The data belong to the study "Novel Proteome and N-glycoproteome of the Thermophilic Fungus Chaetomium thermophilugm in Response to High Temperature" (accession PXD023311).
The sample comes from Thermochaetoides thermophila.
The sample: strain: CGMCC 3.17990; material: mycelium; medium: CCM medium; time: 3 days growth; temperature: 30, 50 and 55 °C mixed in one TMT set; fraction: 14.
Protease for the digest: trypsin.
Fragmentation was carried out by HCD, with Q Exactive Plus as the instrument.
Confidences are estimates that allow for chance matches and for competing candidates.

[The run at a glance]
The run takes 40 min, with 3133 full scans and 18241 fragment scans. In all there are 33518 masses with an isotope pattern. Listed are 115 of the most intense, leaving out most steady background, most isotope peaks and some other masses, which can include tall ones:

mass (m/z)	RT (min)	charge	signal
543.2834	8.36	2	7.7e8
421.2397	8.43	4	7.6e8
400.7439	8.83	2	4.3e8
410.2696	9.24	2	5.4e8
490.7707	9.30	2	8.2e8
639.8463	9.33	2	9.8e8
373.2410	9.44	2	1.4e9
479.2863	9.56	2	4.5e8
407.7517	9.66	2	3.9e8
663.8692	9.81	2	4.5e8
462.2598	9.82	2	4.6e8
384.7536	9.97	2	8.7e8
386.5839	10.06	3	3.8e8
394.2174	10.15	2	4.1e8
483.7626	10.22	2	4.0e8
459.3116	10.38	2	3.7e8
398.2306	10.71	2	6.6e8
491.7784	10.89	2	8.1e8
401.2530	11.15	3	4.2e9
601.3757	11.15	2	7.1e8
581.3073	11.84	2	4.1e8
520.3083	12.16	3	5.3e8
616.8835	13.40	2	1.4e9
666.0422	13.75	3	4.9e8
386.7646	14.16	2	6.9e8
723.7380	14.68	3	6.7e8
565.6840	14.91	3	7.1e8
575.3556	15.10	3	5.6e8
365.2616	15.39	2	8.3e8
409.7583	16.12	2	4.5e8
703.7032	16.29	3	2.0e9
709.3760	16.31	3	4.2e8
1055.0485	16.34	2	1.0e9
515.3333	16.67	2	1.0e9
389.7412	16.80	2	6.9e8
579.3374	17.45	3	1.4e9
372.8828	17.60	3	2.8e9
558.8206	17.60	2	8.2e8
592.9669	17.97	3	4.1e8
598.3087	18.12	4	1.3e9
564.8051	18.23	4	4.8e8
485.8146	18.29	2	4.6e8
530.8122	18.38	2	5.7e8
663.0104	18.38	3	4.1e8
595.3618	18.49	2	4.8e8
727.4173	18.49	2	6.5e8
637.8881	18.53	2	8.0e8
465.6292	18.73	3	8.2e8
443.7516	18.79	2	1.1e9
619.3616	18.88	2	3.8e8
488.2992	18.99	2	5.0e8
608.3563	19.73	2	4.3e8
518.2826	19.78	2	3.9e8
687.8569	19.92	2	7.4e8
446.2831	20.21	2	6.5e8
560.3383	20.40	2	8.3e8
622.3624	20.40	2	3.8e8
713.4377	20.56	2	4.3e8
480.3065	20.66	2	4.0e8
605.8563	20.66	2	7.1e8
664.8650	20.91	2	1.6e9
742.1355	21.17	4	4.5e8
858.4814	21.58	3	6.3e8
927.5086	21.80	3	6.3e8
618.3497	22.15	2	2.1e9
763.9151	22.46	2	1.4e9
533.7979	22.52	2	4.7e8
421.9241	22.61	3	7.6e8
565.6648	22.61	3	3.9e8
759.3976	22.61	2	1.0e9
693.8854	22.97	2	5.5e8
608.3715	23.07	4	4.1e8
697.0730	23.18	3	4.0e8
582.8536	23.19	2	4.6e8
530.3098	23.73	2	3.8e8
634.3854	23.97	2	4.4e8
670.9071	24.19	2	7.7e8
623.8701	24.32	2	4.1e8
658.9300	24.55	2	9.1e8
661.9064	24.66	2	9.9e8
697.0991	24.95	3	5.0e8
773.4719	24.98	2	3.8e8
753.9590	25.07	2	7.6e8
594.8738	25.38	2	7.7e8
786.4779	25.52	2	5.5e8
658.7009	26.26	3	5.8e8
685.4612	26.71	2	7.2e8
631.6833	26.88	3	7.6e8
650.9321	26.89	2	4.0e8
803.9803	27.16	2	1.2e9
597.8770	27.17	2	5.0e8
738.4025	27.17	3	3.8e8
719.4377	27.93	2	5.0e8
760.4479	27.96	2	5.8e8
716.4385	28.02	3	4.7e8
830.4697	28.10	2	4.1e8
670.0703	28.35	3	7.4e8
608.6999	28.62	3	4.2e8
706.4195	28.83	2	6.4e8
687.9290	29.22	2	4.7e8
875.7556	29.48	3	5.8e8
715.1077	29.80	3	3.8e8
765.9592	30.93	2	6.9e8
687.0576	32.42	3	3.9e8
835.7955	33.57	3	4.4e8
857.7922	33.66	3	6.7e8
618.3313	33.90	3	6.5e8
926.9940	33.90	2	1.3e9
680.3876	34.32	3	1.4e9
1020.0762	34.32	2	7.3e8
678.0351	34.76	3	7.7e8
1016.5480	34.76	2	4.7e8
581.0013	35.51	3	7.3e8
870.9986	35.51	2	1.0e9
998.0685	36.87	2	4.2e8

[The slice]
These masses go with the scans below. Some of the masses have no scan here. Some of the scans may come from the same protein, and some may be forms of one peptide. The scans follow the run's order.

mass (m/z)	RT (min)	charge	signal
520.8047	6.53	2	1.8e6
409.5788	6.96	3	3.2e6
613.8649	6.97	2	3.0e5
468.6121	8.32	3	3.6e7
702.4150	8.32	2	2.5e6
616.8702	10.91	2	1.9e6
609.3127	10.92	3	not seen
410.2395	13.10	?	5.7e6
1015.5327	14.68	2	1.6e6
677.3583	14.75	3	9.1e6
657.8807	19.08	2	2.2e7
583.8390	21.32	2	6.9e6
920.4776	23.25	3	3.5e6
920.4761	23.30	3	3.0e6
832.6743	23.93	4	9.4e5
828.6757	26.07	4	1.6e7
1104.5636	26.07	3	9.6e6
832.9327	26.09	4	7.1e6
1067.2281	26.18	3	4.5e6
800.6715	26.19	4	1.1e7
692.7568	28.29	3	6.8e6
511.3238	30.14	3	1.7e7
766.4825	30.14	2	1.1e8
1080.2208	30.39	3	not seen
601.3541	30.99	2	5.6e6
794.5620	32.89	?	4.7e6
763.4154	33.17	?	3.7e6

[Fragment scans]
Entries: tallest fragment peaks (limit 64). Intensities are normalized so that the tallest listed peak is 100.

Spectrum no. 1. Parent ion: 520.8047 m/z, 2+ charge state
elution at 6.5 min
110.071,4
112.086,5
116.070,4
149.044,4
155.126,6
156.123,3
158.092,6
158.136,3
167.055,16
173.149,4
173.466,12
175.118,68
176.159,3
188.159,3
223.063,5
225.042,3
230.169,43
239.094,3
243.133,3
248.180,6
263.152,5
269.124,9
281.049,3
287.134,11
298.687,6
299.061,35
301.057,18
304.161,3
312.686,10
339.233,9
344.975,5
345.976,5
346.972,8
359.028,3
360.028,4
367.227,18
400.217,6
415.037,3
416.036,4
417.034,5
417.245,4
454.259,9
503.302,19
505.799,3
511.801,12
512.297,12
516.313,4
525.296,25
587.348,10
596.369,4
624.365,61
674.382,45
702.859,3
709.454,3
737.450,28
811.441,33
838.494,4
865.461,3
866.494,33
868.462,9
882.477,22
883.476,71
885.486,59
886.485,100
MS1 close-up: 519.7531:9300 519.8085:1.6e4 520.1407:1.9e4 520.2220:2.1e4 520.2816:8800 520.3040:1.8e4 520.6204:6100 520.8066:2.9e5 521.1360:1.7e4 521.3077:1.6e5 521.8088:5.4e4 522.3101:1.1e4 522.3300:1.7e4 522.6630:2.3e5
Explained peaks: 175.118 is y1, 624.365 is b4, 674.382 is y6, 230.169 is whole tag, 866.494 is b6, 737.450 is b5, 525.296 is b3, 367.227 is b1, 512.297 is precursor-NH3(2+), 511.801 is precursor-H2O(2+), 287.134 is y2-NH3, 312.686 is b4(2+), 587.348 is y5, 454.259 is b2, 339.233 is a1, 158.092 is y1-NH3, 400.217 is y3-NH3, 112.086 is imm R-NH3, 110.071 is imm H, 596.369 is a4, 516.313 is y4, 417.245 is y3, 838.494 is a6, 304.161 is y2, 709.454 is a5
Candidate sequences:
* [TMT6plex]-HSAVIER, 0.99
From: RING-type E3 ubiquitin transferase (CTHT_0000320, G0RXT5, Chaetomium thermophilum)

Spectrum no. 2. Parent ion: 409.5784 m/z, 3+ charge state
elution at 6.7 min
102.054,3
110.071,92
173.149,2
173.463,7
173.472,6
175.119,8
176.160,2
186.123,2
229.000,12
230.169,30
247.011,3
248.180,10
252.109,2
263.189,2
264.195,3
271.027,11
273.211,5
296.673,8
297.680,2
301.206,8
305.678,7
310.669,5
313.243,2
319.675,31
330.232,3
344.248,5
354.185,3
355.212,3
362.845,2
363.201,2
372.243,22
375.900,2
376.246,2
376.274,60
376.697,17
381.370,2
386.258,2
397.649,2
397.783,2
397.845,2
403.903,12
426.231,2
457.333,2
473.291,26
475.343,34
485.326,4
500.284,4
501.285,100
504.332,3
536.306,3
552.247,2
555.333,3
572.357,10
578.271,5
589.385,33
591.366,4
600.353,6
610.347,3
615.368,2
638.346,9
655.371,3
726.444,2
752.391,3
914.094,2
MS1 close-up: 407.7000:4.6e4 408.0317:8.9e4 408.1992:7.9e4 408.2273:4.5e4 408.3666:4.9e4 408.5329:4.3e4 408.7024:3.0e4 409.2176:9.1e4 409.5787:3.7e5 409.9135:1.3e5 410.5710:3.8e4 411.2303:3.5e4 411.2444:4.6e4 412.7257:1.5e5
Explained peaks: 501.285 is b3, 110.071 is imm H, 376.274 is y1, 475.343 is y2, 589.385 is y3, 319.675 is b4(2+), 230.169 is whole tag, 473.291 is a3, 372.243 is b2, 376.697 is b5(2+), 403.903 is precursor-NH3(3+), 572.357 is y3-NH3, 638.346 is b4, 301.206 is b1, 310.669 is b4-H2O(2+), 344.248 is a2, 273.211 is a1, 610.347 is a4, 102.054 is imm E, 752.391 is b5, 355.212 is y4-NH3(2+), 252.109 is internal HN, 726.444 is y4, 457.333 is y2-H2O, 426.231 is b6(2+)
Candidate sequences:
* [TMT6plex]-AAEHNVK[TMT6plex], 0.99
From: SAP domain-containing protein (CTHT_0034470, G0S6C9, Chaetomium thermophilum)

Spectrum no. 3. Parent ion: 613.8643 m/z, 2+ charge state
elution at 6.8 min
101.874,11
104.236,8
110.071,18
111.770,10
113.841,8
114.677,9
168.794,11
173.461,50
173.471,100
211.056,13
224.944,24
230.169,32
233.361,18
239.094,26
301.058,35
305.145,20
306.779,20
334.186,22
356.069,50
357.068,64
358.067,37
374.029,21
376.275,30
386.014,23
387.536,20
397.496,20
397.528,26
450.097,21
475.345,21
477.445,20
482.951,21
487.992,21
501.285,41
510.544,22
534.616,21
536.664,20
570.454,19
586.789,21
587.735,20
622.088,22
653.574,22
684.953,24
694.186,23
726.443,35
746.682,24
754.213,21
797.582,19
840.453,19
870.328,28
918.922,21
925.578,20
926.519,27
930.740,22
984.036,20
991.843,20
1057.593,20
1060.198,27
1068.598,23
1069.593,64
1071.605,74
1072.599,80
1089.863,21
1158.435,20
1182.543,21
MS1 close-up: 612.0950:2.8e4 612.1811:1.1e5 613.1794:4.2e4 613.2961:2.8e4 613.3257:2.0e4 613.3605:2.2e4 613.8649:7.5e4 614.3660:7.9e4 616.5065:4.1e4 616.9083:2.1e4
Same neutral mass as scan 2, in a different charge state and at about the same time. The peaks in common include that scan's b3, y1, y2 and y4.
Explained peaks: 501.285 is b3, 726.443 is y4, 230.169 is whole tag, 376.275 is y1, 926.519 is y6, 475.345 is y2, 110.071 is imm H
Candidate sequences:
* [TMT6plex]-AAEHNVK[TMT6plex], 0.90
From: SAP domain-containing protein (CTHT_0034470, G0S6C9, Chaetomium thermophilum)

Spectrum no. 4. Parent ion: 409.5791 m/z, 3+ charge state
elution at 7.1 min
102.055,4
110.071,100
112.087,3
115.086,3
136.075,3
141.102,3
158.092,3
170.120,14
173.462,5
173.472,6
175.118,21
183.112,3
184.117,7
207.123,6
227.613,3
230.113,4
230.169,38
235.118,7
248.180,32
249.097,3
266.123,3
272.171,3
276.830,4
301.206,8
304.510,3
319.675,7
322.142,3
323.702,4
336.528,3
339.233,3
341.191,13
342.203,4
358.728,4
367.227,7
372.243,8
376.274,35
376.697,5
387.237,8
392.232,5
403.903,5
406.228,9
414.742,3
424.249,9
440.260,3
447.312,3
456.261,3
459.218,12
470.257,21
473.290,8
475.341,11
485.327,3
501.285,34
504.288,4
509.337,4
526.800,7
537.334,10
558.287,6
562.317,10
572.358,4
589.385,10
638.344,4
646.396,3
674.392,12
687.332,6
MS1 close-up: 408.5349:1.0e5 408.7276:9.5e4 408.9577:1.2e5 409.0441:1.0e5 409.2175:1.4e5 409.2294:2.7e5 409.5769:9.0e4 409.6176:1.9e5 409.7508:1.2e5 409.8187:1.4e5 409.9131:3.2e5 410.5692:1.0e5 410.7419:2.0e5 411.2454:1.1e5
The same neutral mass as scan 3, at another charge and at about the same time. The peaks in common include scan 3's b3, y1 and y2.
Explained peaks: 110.071 is imm H, 230.169 is whole tag, 376.274 is y1, 501.285 is b3, 475.341 is y2, 589.385 is y3, 473.290 is a3, 301.206 is b1, 372.243 is b2, 319.675 is b4(2+), 376.697 is b5(2+), 403.903 is precursor-NH3(3+), 638.344 is b4, 572.358 is y3-NH3, 102.055 is imm E
Candidate sequences:
* [TMT6plex]-AAEHNVK[TMT6plex], 0.98
From: SAP domain-containing protein (CTHT_0034470, G0S6C9, Chaetomium thermophilum)

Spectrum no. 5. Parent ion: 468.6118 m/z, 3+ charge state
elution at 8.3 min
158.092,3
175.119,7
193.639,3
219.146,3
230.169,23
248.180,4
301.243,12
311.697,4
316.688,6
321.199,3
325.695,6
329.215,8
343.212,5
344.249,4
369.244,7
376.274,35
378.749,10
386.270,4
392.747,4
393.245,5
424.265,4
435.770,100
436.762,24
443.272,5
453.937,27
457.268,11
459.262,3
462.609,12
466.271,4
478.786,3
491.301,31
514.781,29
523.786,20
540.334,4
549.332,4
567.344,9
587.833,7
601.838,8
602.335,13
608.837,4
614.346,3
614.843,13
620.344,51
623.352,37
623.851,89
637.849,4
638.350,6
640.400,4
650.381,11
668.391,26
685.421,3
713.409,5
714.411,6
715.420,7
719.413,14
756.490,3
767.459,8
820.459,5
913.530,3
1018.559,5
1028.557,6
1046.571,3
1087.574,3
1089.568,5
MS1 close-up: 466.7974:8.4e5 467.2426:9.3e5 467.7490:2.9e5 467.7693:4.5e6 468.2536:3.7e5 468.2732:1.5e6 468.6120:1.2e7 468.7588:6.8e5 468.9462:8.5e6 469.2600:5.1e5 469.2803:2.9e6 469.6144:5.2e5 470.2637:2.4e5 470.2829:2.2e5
Explained peaks: 620.344 is y3, 376.274 is y1, 491.301 is y2, 514.781 is b7(2+), 668.391 is b4-NH3, 230.169 is whole tag, 719.413 is y4, 602.335 is y3-H2O, 462.609 is precursor-H2O(3+), 457.268 is b6(2+), 567.344 is b3-NH3, 767.459 is b5-NH3, 1028.557 is b7, 343.212 is b4(2+), 1018.559 is y7, 820.459 is y5, 386.270 is b1, 392.747 is b5(2+), 685.421 is b4, 913.530 is b6, 193.639 is b1(2+)
Candidate sequences:
* [TMT6plex]-RPTTVEDK[TMT6plex], 0.99
From: Dehydrogenase-like protein (CTHT_0011480, G0S0W5, Chaetomium thermophilum)

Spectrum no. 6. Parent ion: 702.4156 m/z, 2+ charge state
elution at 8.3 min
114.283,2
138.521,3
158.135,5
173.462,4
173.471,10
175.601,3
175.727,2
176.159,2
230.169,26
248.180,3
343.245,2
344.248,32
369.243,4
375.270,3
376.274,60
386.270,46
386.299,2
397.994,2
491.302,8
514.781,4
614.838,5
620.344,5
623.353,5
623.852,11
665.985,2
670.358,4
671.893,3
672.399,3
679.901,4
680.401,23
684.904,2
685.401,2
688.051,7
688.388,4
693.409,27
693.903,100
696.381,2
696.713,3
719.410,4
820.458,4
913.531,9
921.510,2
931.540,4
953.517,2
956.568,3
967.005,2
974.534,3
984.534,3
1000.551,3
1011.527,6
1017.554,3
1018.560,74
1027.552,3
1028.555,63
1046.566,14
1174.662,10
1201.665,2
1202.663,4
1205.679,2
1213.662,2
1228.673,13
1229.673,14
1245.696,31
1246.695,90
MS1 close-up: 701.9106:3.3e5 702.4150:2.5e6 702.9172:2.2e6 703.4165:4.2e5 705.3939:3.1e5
Same neutral mass as scan 5, in a different charge state and at about the same time. The peaks in common include that scan's b7, b7(2+), y1, y2, y3, y4, y5 and y7.
Explained peaks: 693.903 is precursor-NH3(2+), 1018.560 is y7, 1028.555 is b7, 376.274 is y1, 386.270 is b1, 693.409 is precursor-H2O(2+), 230.169 is whole tag, 913.531 is b6, 491.302 is y2, 1011.527 is b7-NH3, 620.344 is y3, 514.781 is b7(2+), 820.458 is y5, 719.410 is y4, 1000.551 is y7-H2O, 921.510 is y6
Candidate sequences:
* [TMT6plex]-RPTTVEDK[TMT6plex], 0.99
From: Dehydrogenase-like protein (CTHT_0011480, G0S0W5, Chaetomium thermophilum)

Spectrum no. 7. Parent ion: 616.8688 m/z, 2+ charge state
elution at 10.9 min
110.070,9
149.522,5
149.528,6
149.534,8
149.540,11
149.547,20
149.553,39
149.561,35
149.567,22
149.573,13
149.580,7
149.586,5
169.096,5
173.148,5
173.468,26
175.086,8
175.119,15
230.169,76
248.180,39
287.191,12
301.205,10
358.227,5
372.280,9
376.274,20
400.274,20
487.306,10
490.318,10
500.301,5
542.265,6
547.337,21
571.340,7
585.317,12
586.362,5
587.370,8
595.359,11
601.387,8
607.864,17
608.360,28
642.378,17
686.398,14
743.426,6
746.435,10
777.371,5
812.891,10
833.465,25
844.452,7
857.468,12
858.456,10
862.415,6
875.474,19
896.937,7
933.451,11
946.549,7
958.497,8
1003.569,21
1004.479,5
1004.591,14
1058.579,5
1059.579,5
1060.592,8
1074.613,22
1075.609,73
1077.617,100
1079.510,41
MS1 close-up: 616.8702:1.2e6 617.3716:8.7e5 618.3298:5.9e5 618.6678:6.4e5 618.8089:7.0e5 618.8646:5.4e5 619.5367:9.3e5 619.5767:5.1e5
Explained peaks: 230.169 is whole tag, 608.360 is precursor-NH3(2+), 833.465 is y6, 547.337 is y3, 376.274 is y1, 400.274 is b2, 607.864 is precursor-H2O(2+), 686.398 is b5, 287.191 is b1, 857.468 is b7, 746.435 is y5, 490.318 is y2, 487.306 is b3, 372.280 is a2, 946.549 is y7, 743.426 is b6
Candidate sequences:
* [TMT6plex]-GLSQAGNK[TMT6plex], 0.99
From: SAP domain-containing protein (CTHT_0034470, G0S6C9, Chaetomium thermophilum)

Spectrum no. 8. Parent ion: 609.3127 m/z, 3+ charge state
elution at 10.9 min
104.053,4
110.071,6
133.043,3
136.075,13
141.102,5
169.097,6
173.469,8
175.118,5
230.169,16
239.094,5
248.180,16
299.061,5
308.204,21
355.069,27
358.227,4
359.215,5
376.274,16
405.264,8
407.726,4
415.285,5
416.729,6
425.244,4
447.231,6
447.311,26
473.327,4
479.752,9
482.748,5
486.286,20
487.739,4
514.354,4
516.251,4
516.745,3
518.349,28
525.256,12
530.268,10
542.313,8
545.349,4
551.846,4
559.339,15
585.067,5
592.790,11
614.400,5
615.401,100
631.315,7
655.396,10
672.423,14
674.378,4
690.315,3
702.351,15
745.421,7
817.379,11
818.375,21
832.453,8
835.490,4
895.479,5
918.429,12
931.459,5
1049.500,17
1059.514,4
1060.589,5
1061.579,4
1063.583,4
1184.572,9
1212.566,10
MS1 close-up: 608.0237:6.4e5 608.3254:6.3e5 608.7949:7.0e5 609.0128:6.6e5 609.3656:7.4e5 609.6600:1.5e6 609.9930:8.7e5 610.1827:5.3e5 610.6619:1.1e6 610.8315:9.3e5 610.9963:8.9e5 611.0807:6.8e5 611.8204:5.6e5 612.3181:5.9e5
Explained peaks: 818.375 is y9, 486.286 is b3, 230.169 is whole tag, 530.268 is y11(2+), 175.118 is y1, 895.479 is b7, 931.459 is y10, 1059.514 is y11, 358.227 is b1, 690.315 is y7
Candidate sequences:
* [TMT6plex]-QGAPPSQLGASNAAGDR, 0.90
From: SAP domain-containing protein (CTHT_0034470, G0S6C9, Chaetomium thermophilum)

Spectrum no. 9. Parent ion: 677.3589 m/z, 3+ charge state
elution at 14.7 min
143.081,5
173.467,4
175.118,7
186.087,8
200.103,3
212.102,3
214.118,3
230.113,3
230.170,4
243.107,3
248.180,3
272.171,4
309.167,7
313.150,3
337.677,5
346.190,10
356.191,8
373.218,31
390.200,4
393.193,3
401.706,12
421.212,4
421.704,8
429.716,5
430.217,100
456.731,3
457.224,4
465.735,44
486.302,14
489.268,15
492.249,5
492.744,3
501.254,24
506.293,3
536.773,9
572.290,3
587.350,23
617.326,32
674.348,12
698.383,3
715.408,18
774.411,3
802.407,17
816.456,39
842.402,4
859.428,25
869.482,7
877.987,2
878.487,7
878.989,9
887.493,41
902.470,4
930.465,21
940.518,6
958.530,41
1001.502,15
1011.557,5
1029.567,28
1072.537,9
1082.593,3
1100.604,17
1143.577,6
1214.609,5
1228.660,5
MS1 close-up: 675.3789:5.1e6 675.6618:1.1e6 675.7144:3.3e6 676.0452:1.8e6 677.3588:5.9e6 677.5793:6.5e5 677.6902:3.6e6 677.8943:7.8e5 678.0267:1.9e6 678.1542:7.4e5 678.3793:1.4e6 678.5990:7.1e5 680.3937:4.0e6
Explained peaks: 887.493 is y8, 958.530 is y9, 816.456 is y7, 617.326 is b3, 373.218 is y3, 1029.567 is y10, 859.428 is b6, 587.350 is y5, 930.465 is b7, 715.408 is y6, 1100.604 is y11, 802.407 is b5, 1001.502 is b8, 489.268 is b2, 486.302 is y4, 674.348 is b4, 1072.537 is b9, 186.087 is internal QG, 356.191 is y3-NH3, 175.118 is y1, 869.482 is y8-H2O, 940.518 is y9-H2O, 1143.577 is b10, 1011.557 is y10-H2O, 143.081 is internal AA, 1228.660 is y13, 1214.609 is b11, 390.200 is b1, 842.402 is b6-NH3, 230.170 is whole tag, 902.470 is a7, 214.118 is internal AAA, 243.107 is internal GQG, 200.103 is internal GAA, 698.383 is y6-NH3, 230.113 is internal TQ, 1082.593 is y11-H2O, 774.411 is a5, 212.102 is internal TQ-H2O
Candidate sequences:
* [TMT6plex]-C[Carbamidomethyl]VQGQGAAAAATQTLPTR, 0.99
From: Uncharacterized protein (CTHT_0054070, G0SBM1, Chaetomium thermophilum)

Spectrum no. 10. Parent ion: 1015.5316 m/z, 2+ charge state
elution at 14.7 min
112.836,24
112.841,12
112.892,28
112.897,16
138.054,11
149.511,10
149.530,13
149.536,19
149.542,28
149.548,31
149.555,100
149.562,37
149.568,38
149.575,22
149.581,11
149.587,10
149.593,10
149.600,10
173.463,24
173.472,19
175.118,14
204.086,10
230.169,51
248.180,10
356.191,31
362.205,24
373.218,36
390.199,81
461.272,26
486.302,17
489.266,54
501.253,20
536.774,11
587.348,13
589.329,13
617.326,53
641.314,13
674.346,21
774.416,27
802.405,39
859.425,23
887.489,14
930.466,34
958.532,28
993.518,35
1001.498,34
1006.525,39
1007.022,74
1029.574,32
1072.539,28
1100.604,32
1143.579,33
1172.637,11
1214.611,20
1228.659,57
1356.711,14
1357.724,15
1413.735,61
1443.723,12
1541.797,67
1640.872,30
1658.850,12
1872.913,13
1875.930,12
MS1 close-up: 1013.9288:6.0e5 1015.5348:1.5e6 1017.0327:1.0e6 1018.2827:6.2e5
Same neutral mass as scan 9, in a different charge state and at about the same time. The peaks in common include that scan's y3, y4, y5, y8, y9, y10, y11 and y13.
Explained peaks: 390.199 is b1, 1007.022 is precursor-NH3(2+), 1541.797 is y16, 1413.735 is y15, 1228.659 is y13, 489.266 is b2, 617.326 is b3, 230.169 is whole tag, 1006.525 is precursor-H2O(2+), 802.405 is b5, 373.218 is y3, 1001.498 is b8, 930.466 is b7, 1143.579 is b10, 1029.574 is y10, 1100.604 is y11, 356.191 is y3-NH3, 1640.872 is y17, 1072.539 is b9, 958.532 is y9, 774.416 is a5, 461.272 is a2, 362.205 is a1, 859.425 is b6, 674.346 is b4, 1214.611 is b11, 486.302 is y4, 1357.724 is y14 iso1, 887.489 is y8, 175.118 is y1, 1356.711 is y14, 589.329 is a3, 587.348 is y5, 1443.723 is b13
Candidate sequences:
* [TMT6plex]-C[Carbamidomethyl]VQGQGAAAAATQTLPTR, 0.99
From: Uncharacterized protein (CTHT_0054070, G0SBM1, Chaetomium thermophilum)

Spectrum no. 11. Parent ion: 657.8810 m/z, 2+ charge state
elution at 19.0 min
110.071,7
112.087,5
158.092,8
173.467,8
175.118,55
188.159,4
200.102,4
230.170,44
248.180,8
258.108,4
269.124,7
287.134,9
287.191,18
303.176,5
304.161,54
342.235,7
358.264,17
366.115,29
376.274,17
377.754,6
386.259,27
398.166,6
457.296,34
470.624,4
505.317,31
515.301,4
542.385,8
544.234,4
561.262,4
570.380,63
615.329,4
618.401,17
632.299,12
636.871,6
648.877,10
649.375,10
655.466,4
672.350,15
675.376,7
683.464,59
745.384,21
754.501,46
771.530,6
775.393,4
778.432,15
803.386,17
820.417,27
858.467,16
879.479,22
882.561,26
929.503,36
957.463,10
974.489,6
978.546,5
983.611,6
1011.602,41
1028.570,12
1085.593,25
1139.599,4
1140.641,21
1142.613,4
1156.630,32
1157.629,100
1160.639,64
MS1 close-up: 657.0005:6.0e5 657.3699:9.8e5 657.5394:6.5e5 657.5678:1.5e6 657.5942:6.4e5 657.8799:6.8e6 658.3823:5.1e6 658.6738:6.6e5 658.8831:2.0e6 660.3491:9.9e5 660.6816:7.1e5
Explained peaks: 570.380 is b4, 683.464 is b5, 175.118 is y1, 304.161 is y2, 754.501 is b6, 230.170 is whole tag, 1011.602 is b8, 929.503 is y8, 457.296 is b3, 386.259 is b2, 882.561 is b7, 745.384 is y6, 1140.641 is b9, 287.191 is b1, 358.264 is a2, 858.467 is y7, 632.299 is y5, 1028.570 is y9, 649.375 is precursor-H2O(2+) iso1, 648.877 is precursor-H2O(2+), 287.134 is y2-NH3, 542.385 is a4, 158.092 is y1-NH3, 983.611 is a8, 112.087 is imm R-NH3, 544.234 is y4-NH3, 200.102 is internal AQ, 258.108 is internal QE, 561.262 is y4, 655.466 is a5
Candidate sequences:
* [TMT6plex]-GVAILAQEER, 0.99
From: Cns1/TTC4 wheel domain-containing protein (CTHT_0038690, G0S8N2, Chaetomium thermophilum)

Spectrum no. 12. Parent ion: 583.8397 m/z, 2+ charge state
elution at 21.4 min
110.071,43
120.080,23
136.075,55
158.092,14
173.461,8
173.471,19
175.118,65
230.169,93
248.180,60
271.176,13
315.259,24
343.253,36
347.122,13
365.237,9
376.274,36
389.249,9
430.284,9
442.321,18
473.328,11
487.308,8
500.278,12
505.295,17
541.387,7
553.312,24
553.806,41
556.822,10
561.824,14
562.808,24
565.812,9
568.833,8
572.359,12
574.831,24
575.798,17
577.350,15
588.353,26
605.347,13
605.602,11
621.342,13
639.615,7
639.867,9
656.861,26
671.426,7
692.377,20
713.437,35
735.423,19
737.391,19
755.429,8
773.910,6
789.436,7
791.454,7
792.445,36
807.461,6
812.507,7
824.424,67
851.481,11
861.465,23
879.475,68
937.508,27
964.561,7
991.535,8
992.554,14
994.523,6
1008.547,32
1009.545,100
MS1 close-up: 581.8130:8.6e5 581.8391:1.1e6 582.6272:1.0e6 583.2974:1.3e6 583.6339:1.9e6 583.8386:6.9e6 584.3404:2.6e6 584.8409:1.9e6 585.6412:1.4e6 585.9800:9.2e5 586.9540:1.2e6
Explained peaks: 230.169 is whole tag, 879.475 is b7, 824.424 is y8, 175.118 is y1, 792.445 is b6, 343.253 is b1, 588.353 is b4, 315.259 is a1, 574.831 is precursor-H2O(2+), 120.080 is imm F, 861.465 is b7-H2O, 737.391 is y7, 735.423 is b5, 992.554 is b8, 158.092 is y1-NH3, 271.176 is y2-NH3, 851.481 is a7, 430.284 is b2, 487.308 is b3, 964.561 is a8
Candidate sequences:
* [TMT6plex]-LSGTFGSIR, 0.99
From: PH domain-containing protein (CTHT_0011800, G0S0Z6, Chaetomium thermophilum)

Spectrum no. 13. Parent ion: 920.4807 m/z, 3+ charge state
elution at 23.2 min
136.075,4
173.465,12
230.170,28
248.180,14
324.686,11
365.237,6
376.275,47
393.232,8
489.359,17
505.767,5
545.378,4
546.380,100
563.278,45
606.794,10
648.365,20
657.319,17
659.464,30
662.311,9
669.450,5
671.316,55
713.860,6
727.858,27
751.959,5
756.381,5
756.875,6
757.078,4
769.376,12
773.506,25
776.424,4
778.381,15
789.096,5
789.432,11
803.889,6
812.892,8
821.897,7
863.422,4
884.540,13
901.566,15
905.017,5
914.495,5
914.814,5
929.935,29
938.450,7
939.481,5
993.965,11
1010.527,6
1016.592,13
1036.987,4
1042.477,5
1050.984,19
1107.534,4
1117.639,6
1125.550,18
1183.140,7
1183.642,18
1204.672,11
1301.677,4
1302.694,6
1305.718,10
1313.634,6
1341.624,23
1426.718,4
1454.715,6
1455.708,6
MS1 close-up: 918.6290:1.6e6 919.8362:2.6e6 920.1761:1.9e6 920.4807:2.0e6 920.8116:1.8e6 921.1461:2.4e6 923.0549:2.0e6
Explained peaks: 546.380 is y3, 671.316 is b9(2+), 376.275 is y1, 563.278 is b7(2+), 659.464 is y4, 929.935 is b14(2+), 230.170 is whole tag, 727.858 is b10(2+), 773.506 is y5, 1341.624 is b9, 648.365 is b3, 1050.984 is b16(2+), 1125.550 is b7, 489.359 is y2, 901.566 is y6, 778.381 is b11(2+), 1016.592 is y7, 884.540 is y6-NH3, 769.376 is b11-H2O(2+), 1204.672 is y9, 993.965 is b15(2+), 324.686 is b3(2+), 1305.718 is y10, 606.794 is b8(2+), 662.311 is b9-H2O(2+), 812.892 is b12-H2O(2+), 821.897 is b12(2+), 1117.639 is y8, 1010.527 is b6, 1313.634 is a9, 1454.715 is b10, 1455.708 is b10 iso1, 939.481 is b5, 1042.477 is b16-NH3(2+), 505.767 is b6(2+), 863.422 is b13-H2O(2+), 136.075 is imm Y, 1107.534 is b17(2+), 1426.718 is a10, 776.424 is b4
Candidate sequences:
* [TMT6plex]-RFDQYADSEITSTDQNIGIK[TMT6plex], 0.99
From: RING-type E3 ubiquitin transferase (CTHT_0000320, G0RXT5, Chaetomium thermophilum)

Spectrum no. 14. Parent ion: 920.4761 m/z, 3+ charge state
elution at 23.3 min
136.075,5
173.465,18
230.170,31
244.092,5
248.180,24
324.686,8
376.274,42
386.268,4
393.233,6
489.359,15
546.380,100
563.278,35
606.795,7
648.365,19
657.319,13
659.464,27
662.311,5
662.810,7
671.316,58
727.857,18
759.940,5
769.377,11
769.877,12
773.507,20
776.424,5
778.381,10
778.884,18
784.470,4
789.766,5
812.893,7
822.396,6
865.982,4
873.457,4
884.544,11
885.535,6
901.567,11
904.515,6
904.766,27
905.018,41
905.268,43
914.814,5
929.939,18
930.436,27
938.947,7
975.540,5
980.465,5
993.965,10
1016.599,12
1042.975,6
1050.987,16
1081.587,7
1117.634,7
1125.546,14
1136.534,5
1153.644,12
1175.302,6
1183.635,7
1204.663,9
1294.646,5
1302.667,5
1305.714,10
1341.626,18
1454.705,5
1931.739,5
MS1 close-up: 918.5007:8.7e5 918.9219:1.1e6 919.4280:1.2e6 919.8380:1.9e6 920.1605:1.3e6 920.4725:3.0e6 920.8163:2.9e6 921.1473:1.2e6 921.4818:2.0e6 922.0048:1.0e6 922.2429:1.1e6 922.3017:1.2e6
The same precursor as scan 13 and at about the same time. Recurring here: that scan's y3, y4, y5, y6, y7, y8, y9 and y10.
Explained peaks: 546.380 is y3, 671.316 is b9(2+), 376.274 is y1, 563.278 is b7(2+), 230.170 is whole tag, 659.464 is y4, 930.436 is b14(2+) iso1, 773.507 is y5, 648.365 is b3, 778.884 is b11(2+) iso1, 929.939 is b14(2+), 727.857 is b10(2+), 1341.626 is b9, 1050.987 is b16(2+), 489.359 is y2, 1125.546 is b7, 1016.599 is y7, 769.877 is b11-H2O(2+) iso1, 769.377 is b11-H2O(2+), 901.567 is y6, 884.544 is y6-NH3, 993.965 is b15(2+), 1305.714 is y10, 778.381 is b11(2+), 1204.663 is y9, 324.686 is b3(2+), 662.810 is b9-H2O(2+) iso1, 606.795 is b8(2+), 1117.634 is y8, 812.893 is b12-H2O(2+), 1454.705 is b10, 662.311 is b9-H2O(2+), 136.075 is imm Y, 776.424 is b4, 244.092 is internal DQ, 386.268 is b1
Candidate sequences:
* [TMT6plex]-RFDQYADSEITSTDQNIGIK[TMT6plex], 0.99
From: RING-type E3 ubiquitin transferase (CTHT_0000320, G0RXT5, Chaetomium thermophilum)

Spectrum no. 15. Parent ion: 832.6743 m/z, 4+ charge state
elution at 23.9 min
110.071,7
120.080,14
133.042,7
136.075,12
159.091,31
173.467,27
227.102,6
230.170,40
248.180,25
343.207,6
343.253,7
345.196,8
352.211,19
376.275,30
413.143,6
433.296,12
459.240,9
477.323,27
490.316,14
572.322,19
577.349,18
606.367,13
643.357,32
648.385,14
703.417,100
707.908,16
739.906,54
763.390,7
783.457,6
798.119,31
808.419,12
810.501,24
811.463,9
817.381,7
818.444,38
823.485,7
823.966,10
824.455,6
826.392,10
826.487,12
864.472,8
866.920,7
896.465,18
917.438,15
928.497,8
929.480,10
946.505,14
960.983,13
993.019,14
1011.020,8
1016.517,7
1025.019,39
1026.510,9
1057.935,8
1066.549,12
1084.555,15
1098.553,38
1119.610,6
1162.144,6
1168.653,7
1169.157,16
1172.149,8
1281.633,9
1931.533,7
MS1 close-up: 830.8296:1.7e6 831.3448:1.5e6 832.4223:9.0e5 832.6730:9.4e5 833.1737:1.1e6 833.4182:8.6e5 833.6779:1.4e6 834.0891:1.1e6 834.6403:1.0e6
Explained peaks: 703.417 is y4, 739.906 is b9(2+), 230.170 is whole tag, 1025.019 is b14(2+), 818.444 is y5, 1098.553 is b15(2+), 643.357 is b4, 159.091 is imm W, 376.275 is y1, 477.323 is y2, 572.322 is b3, 352.211 is y4(2+), 896.465 is b12(2+), 120.080 is imm F, 946.505 is y6, 606.367 is y3, 960.983 is b13(2+), 136.075 is imm Y, 929.480 is y6-NH3, 826.392 is y11(2+), 928.497 is y6-H2O, 345.196 is b1, 817.381 is y11-H2O(2+), 343.207 is y4-H2O(2+), 227.102 is internal PE
Candidate sequences:
* [TMT6plex]-DVQAPAM[Oxidation]YK[TMT6plex]PTDEQFWQDPETK[TMT6plex], 0.99
From: Serine/threonine-protein phosphatase (CTHT_0067500, G0SGT5, Chaetomium thermophilum)

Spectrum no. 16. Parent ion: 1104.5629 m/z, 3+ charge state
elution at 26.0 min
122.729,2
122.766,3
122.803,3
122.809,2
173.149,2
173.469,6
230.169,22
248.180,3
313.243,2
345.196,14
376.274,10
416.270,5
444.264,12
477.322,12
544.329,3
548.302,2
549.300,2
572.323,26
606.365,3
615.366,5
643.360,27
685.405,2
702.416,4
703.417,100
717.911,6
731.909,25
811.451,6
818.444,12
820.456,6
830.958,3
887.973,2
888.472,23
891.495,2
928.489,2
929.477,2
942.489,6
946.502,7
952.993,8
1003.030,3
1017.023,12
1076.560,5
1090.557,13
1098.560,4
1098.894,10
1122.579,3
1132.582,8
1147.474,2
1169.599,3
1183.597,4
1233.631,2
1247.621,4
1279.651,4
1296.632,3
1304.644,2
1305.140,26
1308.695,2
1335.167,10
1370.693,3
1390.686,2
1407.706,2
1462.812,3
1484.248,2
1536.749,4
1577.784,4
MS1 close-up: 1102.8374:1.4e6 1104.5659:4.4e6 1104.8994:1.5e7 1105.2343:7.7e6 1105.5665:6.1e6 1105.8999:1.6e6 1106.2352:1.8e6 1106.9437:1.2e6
Against scan 15, this peptide measures about 16.00 Da lighter. Shared peaks include scan 15's b3, b4, y1, y2, y3, y4, y5 and y6. Moved by the same mass, divided by the ion's charge: scan 15's b9(2+) to 731.909, b12(2+) to 888.472, b13(2+) to 952.993, b14(2+) to 1017.023, b15(2+) to 1090.557.
Explained peaks: 703.417 is y4, 643.360 is b4, 1305.140 is b18(2+), 572.323 is b3, 731.909 is b9(2+), 888.472 is b12(2+), 230.169 is whole tag, 345.196 is b1, 1090.557 is b15(2+), 1017.023 is b14(2+), 818.444 is y5, 444.264 is b2, 477.322 is y2, 1098.894 is precursor-NH3(3+), 376.274 is y1, 1335.167 is y18(2+), 952.993 is b13(2+), 1132.582 is y7, 946.502 is y6, 942.489 is b7, 820.456 is internal PAMYK[TMT6plex], 811.451 is b6, 615.366 is a4, 416.270 is a2, 1098.560 is precursor-H2O(3+), 1183.597 is b16(2+), 1279.651 is y8, 1536.749 is y10, 1247.621 is b17(2+), 1296.632 is b18-NH3(2+), 1370.693 is y19(2+), 1462.812 is b9, 544.329 is a3, 830.958 is b11(2+), 606.365 is y3, 685.405 is y4-H2O, 929.477 is y6-NH3, 1390.686 is y9-NH3, 1484.248 is y21(2+), 1407.706 is y9, 928.489 is y6-H2O
Candidate sequences:
* [TMT6plex]-DVQAPAMYK[TMT6plex]PTDEQFWQDPETK[TMT6plex], 0.99
From: Serine/threonine-protein phosphatase (CTHT_0067500, G0SGT5, Chaetomium thermophilum)

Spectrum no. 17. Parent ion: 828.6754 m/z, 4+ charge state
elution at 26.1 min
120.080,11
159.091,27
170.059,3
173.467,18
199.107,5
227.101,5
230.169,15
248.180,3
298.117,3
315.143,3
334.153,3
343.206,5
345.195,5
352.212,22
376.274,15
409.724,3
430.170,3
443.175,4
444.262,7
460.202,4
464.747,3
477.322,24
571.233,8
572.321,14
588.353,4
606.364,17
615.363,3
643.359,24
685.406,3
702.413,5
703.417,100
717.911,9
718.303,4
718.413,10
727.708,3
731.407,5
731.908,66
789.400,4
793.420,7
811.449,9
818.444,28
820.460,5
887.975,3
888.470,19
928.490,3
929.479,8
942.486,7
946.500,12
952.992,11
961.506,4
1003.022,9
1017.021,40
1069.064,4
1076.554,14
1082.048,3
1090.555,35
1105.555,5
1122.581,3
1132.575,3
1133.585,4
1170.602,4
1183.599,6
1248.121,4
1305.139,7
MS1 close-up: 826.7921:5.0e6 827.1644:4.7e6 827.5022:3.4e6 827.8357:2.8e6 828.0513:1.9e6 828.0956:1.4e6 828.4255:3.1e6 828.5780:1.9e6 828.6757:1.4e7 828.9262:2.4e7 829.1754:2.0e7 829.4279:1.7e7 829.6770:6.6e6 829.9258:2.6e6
Same neutral mass as scan 16, in a different charge state and at about the same time. Shared peaks include scan 16's b18(2+), y1, y2, y3, y4, y5, y6 and y7.
Explained peaks: 703.417 is y4, 731.908 is b9(2+), 1017.021 is b14(2+), 1090.555 is b15(2+), 818.444 is y5, 159.091 is imm W, 477.322 is y2, 643.359 is b4, 352.212 is y4(2+), 888.470 is b12(2+), 606.364 is y3, 230.169 is whole tag, 376.274 is y1, 572.321 is b3, 946.500 is y6, 120.080 is imm F, 952.992 is b13(2+), 811.449 is b6, 571.233 is internal PTDEQ, 929.479 is y6-NH3, 1305.139 is b18(2+), 942.486 is b7, 444.262 is b2, 1183.599 is b16(2+), 1105.555 is b8, 345.195 is b1, 343.206 is y4-H2O(2+), 820.460 is internal PAMYK[TMT6plex], 227.101 is internal PE, 199.107 is internal PT, 443.175 is internal PTDE, 718.303 is internal PTDEQF, 1133.585 is y7 iso1, 588.353 is y3-H2O, 1132.575 is y7, 430.170 is internal WQD, 615.363 is a4, 315.143 is internal WQ, 334.153 is internal FW, 1082.048 is b15-NH3(2+), 409.724 is y5(2+), 928.490 is y6-H2O, 685.406 is y4-H2O, 464.747 is y6-H2O(2+)
Candidate sequences:
* [TMT6plex]-DVQAPAMYK[TMT6plex]PTDEQFWQDPETK[TMT6plex], 0.99
From: Serine/threonine-protein phosphatase (CTHT_0067500, G0SGT5, Chaetomium thermophilum)

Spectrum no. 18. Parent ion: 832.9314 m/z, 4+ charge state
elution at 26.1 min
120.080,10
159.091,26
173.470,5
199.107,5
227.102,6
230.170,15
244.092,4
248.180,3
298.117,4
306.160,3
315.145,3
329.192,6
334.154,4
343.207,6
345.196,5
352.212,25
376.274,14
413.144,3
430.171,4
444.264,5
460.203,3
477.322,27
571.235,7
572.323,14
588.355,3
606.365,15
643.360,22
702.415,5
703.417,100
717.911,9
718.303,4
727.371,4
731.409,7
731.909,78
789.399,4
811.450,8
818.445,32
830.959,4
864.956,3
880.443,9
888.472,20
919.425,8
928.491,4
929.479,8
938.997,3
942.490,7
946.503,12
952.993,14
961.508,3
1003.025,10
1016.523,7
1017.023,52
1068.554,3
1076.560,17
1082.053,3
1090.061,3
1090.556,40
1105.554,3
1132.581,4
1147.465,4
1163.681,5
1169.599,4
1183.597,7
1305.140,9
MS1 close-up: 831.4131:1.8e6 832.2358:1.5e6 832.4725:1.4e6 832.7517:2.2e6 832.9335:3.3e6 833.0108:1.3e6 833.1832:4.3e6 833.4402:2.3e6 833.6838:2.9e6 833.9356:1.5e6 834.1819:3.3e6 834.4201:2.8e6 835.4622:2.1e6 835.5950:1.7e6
Explained peaks: 703.417 is y4, 731.909 is b9(2+), 1017.023 is b14(2+), 1090.556 is b15(2+), 818.445 is y5, 477.322 is y2, 159.091 is imm W, 352.212 is y4(2+), 643.360 is b4, 888.472 is b12(2+), 606.365 is y3, 230.170 is whole tag, 952.993 is b13(2+), 376.274 is y1, 572.323 is b3, 946.503 is y6, 120.080 is imm F, 811.450 is b6, 929.479 is y6-NH3, 571.235 is internal PTDEQ, 942.490 is b7, 227.102 is internal PE, 343.207 is y4-H2O(2+), 345.196 is b1, 199.107 is internal PT, 444.264 is b2, 718.303 is internal PTDEQF, 244.092 is internal QD, 928.491 is y6-H2O, 830.959 is b11(2+), 588.355 is y3-H2O, 1082.053 is b15-NH3(2+), 1105.554 is b8
Candidate sequences:
* [TMT6plex]-DVQAPAMYK[TMT6plex]PTDEQFW[Oxidation]QDPETK[TMT6plex] isolated at M+1, 0.90
From: Serine/threonine-protein phosphatase (CTHT_0067500, G0SGT5, Chaetomium thermophilum)

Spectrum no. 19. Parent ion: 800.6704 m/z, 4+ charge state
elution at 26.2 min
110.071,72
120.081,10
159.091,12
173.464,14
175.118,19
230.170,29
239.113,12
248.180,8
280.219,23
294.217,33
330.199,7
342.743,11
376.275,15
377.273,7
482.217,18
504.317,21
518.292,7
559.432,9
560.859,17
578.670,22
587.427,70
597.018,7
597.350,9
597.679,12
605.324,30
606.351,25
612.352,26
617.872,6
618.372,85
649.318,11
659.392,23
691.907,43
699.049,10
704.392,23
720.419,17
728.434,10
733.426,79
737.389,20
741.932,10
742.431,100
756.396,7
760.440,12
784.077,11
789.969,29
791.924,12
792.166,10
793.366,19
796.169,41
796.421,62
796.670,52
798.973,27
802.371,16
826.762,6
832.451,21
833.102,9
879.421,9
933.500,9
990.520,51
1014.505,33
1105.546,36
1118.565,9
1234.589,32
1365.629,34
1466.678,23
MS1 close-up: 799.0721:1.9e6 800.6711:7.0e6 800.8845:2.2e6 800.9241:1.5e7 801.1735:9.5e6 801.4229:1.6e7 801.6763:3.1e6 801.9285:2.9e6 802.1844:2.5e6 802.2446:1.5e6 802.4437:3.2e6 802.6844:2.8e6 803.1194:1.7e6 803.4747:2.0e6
Explained peaks: 742.431 is b9(2+), 618.372 is b7(2+), 733.426 is b9-H2O(2+), 110.071 is imm H, 587.427 is b1, 796.421 is precursor-NH3(4+), 796.670 is precursor-NH3(4+) iso1, 990.520 is y9, 691.907 is b8(2+), 796.169 is precursor-H2O(4+), 1105.546 is y10, 1365.629 is y12, 294.217 is b1(2+), 1234.589 is y11, 605.324 is y5, 789.969 is b10-H2O(2+), 230.170 is whole tag, 798.973 is b10(2+), 612.352 is b12(3+), 1466.678 is y13, 704.392 is y6, 578.670 is b11(3+), 504.317 is b5(2+), 832.451 is y7, 737.389 is b15(3+), 793.366 is y14-H2O(2+), 175.118 is y1, 560.859 is b6(2+), 802.371 is y14(2+), 239.113 is internal HT, 649.318 is internal PPPEID, 342.743 is b2(2+), 699.049 is b14(3+), 120.081 is imm F, 933.500 is y8, 559.432 is a1, 756.396 is b16(3+), 518.292 is y4
Candidate sequences:
* [TMT6plex]-K[TMT6plex]PPPEIDFTIHTMEDGTQVSTLER, 0.99
From: Serine/threonine-protein phosphatase (CTHT_0067500, G0SGT5, Chaetomium thermophilum)

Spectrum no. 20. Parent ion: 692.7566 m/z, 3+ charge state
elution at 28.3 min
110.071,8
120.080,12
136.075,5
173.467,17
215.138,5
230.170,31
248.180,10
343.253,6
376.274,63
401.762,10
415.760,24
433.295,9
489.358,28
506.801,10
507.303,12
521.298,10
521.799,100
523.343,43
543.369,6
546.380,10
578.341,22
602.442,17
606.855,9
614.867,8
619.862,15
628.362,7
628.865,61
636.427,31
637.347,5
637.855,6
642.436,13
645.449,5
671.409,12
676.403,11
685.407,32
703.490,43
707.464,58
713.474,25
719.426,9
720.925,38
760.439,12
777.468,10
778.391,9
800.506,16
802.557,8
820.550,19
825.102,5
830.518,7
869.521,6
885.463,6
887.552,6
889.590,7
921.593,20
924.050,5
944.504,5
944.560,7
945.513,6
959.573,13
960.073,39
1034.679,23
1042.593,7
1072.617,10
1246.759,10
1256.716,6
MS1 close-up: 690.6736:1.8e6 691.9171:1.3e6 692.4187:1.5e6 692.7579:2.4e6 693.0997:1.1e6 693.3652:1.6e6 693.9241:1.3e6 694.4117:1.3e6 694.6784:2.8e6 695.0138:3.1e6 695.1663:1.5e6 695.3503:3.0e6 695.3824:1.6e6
Explained peaks: 521.799 is b5(2+), 376.274 is y1, 628.865 is b7(2+), 707.464 is y4, 523.343 is y2, 720.925 is b9(2+), 685.407 is b8(2+), 230.170 is whole tag, 636.427 is y3, 415.760 is b3(2+), 1034.679 is y7, 578.341 is b6(2+), 921.593 is y6, 820.550 is y5, 619.862 is b7-H2O(2+), 120.080 is imm F, 676.403 is b8-H2O(2+), 777.468 is b10(2+), 1246.759 is y9, 1042.593 is b5, 830.518 is b3, 1256.716 is b7, 215.138 is internal IT
Candidate sequences:
* [TMT6plex]-NK[TMT6plex]EPDITIALFK[TMT6plex], 0.99
From: Uncharacterized protein (CTHT_0026470, G0S6J8, Chaetomium thermophilum)

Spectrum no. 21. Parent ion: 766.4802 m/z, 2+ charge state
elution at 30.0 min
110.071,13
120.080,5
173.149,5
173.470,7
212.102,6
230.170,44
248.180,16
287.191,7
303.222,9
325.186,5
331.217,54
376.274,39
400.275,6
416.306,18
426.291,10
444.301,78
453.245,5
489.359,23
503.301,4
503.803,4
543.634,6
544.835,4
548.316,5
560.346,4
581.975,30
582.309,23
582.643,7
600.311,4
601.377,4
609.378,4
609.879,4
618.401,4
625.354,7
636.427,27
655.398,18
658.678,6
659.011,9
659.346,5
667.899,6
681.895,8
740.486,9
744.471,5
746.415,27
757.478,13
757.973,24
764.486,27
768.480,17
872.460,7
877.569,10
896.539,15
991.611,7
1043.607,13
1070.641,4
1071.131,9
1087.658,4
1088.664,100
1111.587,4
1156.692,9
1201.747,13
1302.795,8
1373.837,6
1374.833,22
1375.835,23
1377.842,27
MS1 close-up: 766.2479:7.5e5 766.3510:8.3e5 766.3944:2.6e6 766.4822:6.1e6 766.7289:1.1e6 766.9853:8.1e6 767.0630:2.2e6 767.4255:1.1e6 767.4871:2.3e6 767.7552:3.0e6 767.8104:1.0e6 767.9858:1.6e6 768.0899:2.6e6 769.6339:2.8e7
Explained peaks: 1088.664 is y7, 444.301 is b2, 331.217 is b1, 230.170 is whole tag, 376.274 is y1, 764.486 is y4, 636.427 is y3, 757.973 is precursor-NH3(2+), 489.359 is y2, 655.398 is b4, 416.306 is a2, 768.480 is b5, 896.539 is b6, 757.478 is precursor-H2O(2+), 1043.607 is b7, 1201.747 is y8, 877.569 is y5, 426.291 is b2-H2O, 303.222 is a1, 740.486 is a5, 1156.692 is b8, 991.611 is y6, 212.102 is internal PN, 120.080 is imm F, 453.245 is internal PNIQ, 325.186 is internal LPN, 601.377 is y8(2+), 544.835 is y7(2+), 600.311 is internal PNIQF
Candidate sequences:
* [TMT6plex]-TLPNIQFLK[TMT6plex], 0.99
From: Serine/threonine-protein phosphatase (CTHT_0067500, G0SGT5, Chaetomium thermophilum)

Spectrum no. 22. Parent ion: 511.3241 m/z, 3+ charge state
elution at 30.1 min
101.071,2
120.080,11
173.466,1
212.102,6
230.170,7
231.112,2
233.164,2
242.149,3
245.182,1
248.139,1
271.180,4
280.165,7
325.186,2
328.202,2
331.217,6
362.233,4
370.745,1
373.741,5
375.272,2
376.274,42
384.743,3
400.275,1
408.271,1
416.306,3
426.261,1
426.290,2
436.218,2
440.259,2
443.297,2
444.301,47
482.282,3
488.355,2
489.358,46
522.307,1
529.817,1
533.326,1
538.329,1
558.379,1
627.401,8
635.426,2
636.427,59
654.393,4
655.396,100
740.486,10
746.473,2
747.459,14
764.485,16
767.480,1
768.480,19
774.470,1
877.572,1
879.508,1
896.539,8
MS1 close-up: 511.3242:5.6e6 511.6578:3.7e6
The same neutral mass as scan 21, at another charge and at about the same time. Recurring here: that scan's b4, b5, b6, y1, y2, y3, y4 and y5.
Explained peaks: 655.396 is b4, 636.427 is y3, 444.301 is b2, 489.358 is y2, 376.274 is y1, 768.480 is b5, 764.485 is y4, 747.459 is y4-NH3, 120.080 is imm F, 740.486 is a5, 896.539 is b6, 627.401 is a4, 230.170 is whole tag, 212.102 is internal PN, 331.217 is b1, 242.149 is internal IQ, 416.306 is a2, 746.473 is y4-H2O, 101.071 is imm Q, 426.290 is b2-H2O, 325.186 is internal LPN, 879.508 is b6-NH3, 245.182 is y2(2+), 877.572 is y5
Candidate sequences:
* [TMT6plex]-TLPNIQFLK[TMT6plex], 0.99
From: Serine/threonine-protein phosphatase (CTHT_0067500, G0SGT5, Chaetomium thermophilum)

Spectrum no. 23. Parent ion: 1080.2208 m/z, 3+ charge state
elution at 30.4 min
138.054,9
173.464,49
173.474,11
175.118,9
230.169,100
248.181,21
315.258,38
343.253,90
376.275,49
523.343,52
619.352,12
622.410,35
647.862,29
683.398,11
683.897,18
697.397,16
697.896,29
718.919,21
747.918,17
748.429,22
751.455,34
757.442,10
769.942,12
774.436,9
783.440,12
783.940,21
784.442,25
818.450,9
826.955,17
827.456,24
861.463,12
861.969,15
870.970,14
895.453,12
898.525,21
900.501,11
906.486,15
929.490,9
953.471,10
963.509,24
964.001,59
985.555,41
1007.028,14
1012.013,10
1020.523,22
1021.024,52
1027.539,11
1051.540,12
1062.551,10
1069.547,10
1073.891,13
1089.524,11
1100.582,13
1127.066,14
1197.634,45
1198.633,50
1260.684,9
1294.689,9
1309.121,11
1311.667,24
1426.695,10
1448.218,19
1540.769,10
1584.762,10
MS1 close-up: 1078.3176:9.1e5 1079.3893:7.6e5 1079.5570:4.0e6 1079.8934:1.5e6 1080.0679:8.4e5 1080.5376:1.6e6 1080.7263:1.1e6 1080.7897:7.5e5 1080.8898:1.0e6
Explained peaks: -
Candidate sequences: unassigned

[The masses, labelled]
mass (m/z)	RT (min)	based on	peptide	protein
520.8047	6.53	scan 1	[TMT6plex]-HSAVIER	RING-type E3 ubiquitin transferase (G0RXT5)
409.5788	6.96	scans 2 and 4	[TMT6plex]-AAEHNVK[TMT6plex]	SAP domain-containing protein (G0S6C9)
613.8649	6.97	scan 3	[TMT6plex]-AAEHNVK[TMT6plex]	SAP domain-containing protein (G0S6C9)
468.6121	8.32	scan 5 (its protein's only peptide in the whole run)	[TMT6plex]-RPTTVEDK[TMT6plex]	Dehydrogenase-like protein (G0S0W5) (rests on one peptide)
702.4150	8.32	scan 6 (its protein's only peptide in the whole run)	[TMT6plex]-RPTTVEDK[TMT6plex]	Dehydrogenase-like protein (G0S0W5) (rests on one peptide)
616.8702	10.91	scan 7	[TMT6plex]-GLSQAGNK[TMT6plex]	SAP domain-containing protein (G0S6C9)
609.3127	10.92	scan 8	[TMT6plex]-QGAPPSQLGASNAAGDR	SAP domain-containing protein (G0S6C9)
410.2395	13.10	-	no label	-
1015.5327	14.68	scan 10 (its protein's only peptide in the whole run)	[TMT6plex]-C[Carbamidomethyl]VQGQGAAAAATQTLPTR	Uncharacterized protein (G0SBM1) (rests on one peptide)
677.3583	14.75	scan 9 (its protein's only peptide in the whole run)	[TMT6plex]-C[Carbamidomethyl]VQGQGAAAAATQTLPTR	Uncharacterized protein (G0SBM1) (rests on one peptide)
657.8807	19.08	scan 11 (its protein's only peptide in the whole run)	[TMT6plex]-GVAILAQEER	Cns1/TTC4 wheel domain-containing protein (G0S8N2) (rests on one peptide)
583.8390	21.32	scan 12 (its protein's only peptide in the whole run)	[TMT6plex]-LSGTFGSIR	PH domain-containing protein (G0S0Z6) (rests on one peptide)
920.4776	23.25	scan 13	[TMT6plex]-RFDQYADSEITSTDQNIGIK[TMT6plex]	RING-type E3 ubiquitin transferase (G0RXT5)
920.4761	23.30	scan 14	[TMT6plex]-RFDQYADSEITSTDQNIGIK[TMT6plex]	RING-type E3 ubiquitin transferase (G0RXT5)
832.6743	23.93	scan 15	[TMT6plex]-DVQAPAM[Oxidation]YK[TMT6plex]PTDEQFWQDPETK[TMT6plex]	Serine/threonine-protein phosphatase (G0SGT5)
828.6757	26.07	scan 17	[TMT6plex]-DVQAPAMYK[TMT6plex]PTDEQFWQDPETK[TMT6plex]	Serine/threonine-protein phosphatase (G0SGT5)
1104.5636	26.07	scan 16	[TMT6plex]-DVQAPAMYK[TMT6plex]PTDEQFWQDPETK[TMT6plex]	Serine/threonine-protein phosphatase (G0SGT5)
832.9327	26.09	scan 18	[TMT6plex]-DVQAPAMYK[TMT6plex]PTDEQFW[Oxidation]QDPETK[TMT6plex] isolated at M+1	Serine/threonine-protein phosphatase (G0SGT5)
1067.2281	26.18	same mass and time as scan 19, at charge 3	[TMT6plex]-K[TMT6plex]PPPEIDFTIHTMEDGTQVSTLER	Serine/threonine-protein phosphatase (G0SGT5)
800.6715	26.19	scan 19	[TMT6plex]-K[TMT6plex]PPPEIDFTIHTMEDGTQVSTLER	Serine/threonine-protein phosphatase (G0SGT5)
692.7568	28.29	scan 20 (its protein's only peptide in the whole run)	[TMT6plex]-NK[TMT6plex]EPDITIALFK[TMT6plex]	Uncharacterized protein (G0S6J8) (rests on one peptide)
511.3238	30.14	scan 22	[TMT6plex]-TLPNIQFLK[TMT6plex]	Serine/threonine-protein phosphatase (G0SGT5)
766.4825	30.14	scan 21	[TMT6plex]-TLPNIQFLK[TMT6plex]	Serine/threonine-protein phosphatase (G0SGT5)
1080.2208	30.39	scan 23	no label	-
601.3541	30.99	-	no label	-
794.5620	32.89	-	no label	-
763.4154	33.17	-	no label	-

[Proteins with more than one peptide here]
- Scans 1, 13 and 14: 2 peptides of RING-type E3 ubiquitin transferase (CTHT_0000320, G0RXT5, Chaetomium thermophilum). These scans cover residues 148-167 and 445-451 of its 758 residues.
- Scans 2, 3, 4, 7 and 8: 3 peptides of SAP domain-containing protein (CTHT_0034470, G0S6C9, Chaetomium thermophilum). These scans cover residues 21-28, 170-176 and 408-424 of its 595 residues.
- Scans 15, 16, 17, 18, 19, 21 and 22: 3 peptides of Serine/threonine-protein phosphatase (CTHT_0067500, G0SGT5, Chaetomium thermophilum). These scans cover residues 31-54 and 58-88 of its 562 residues.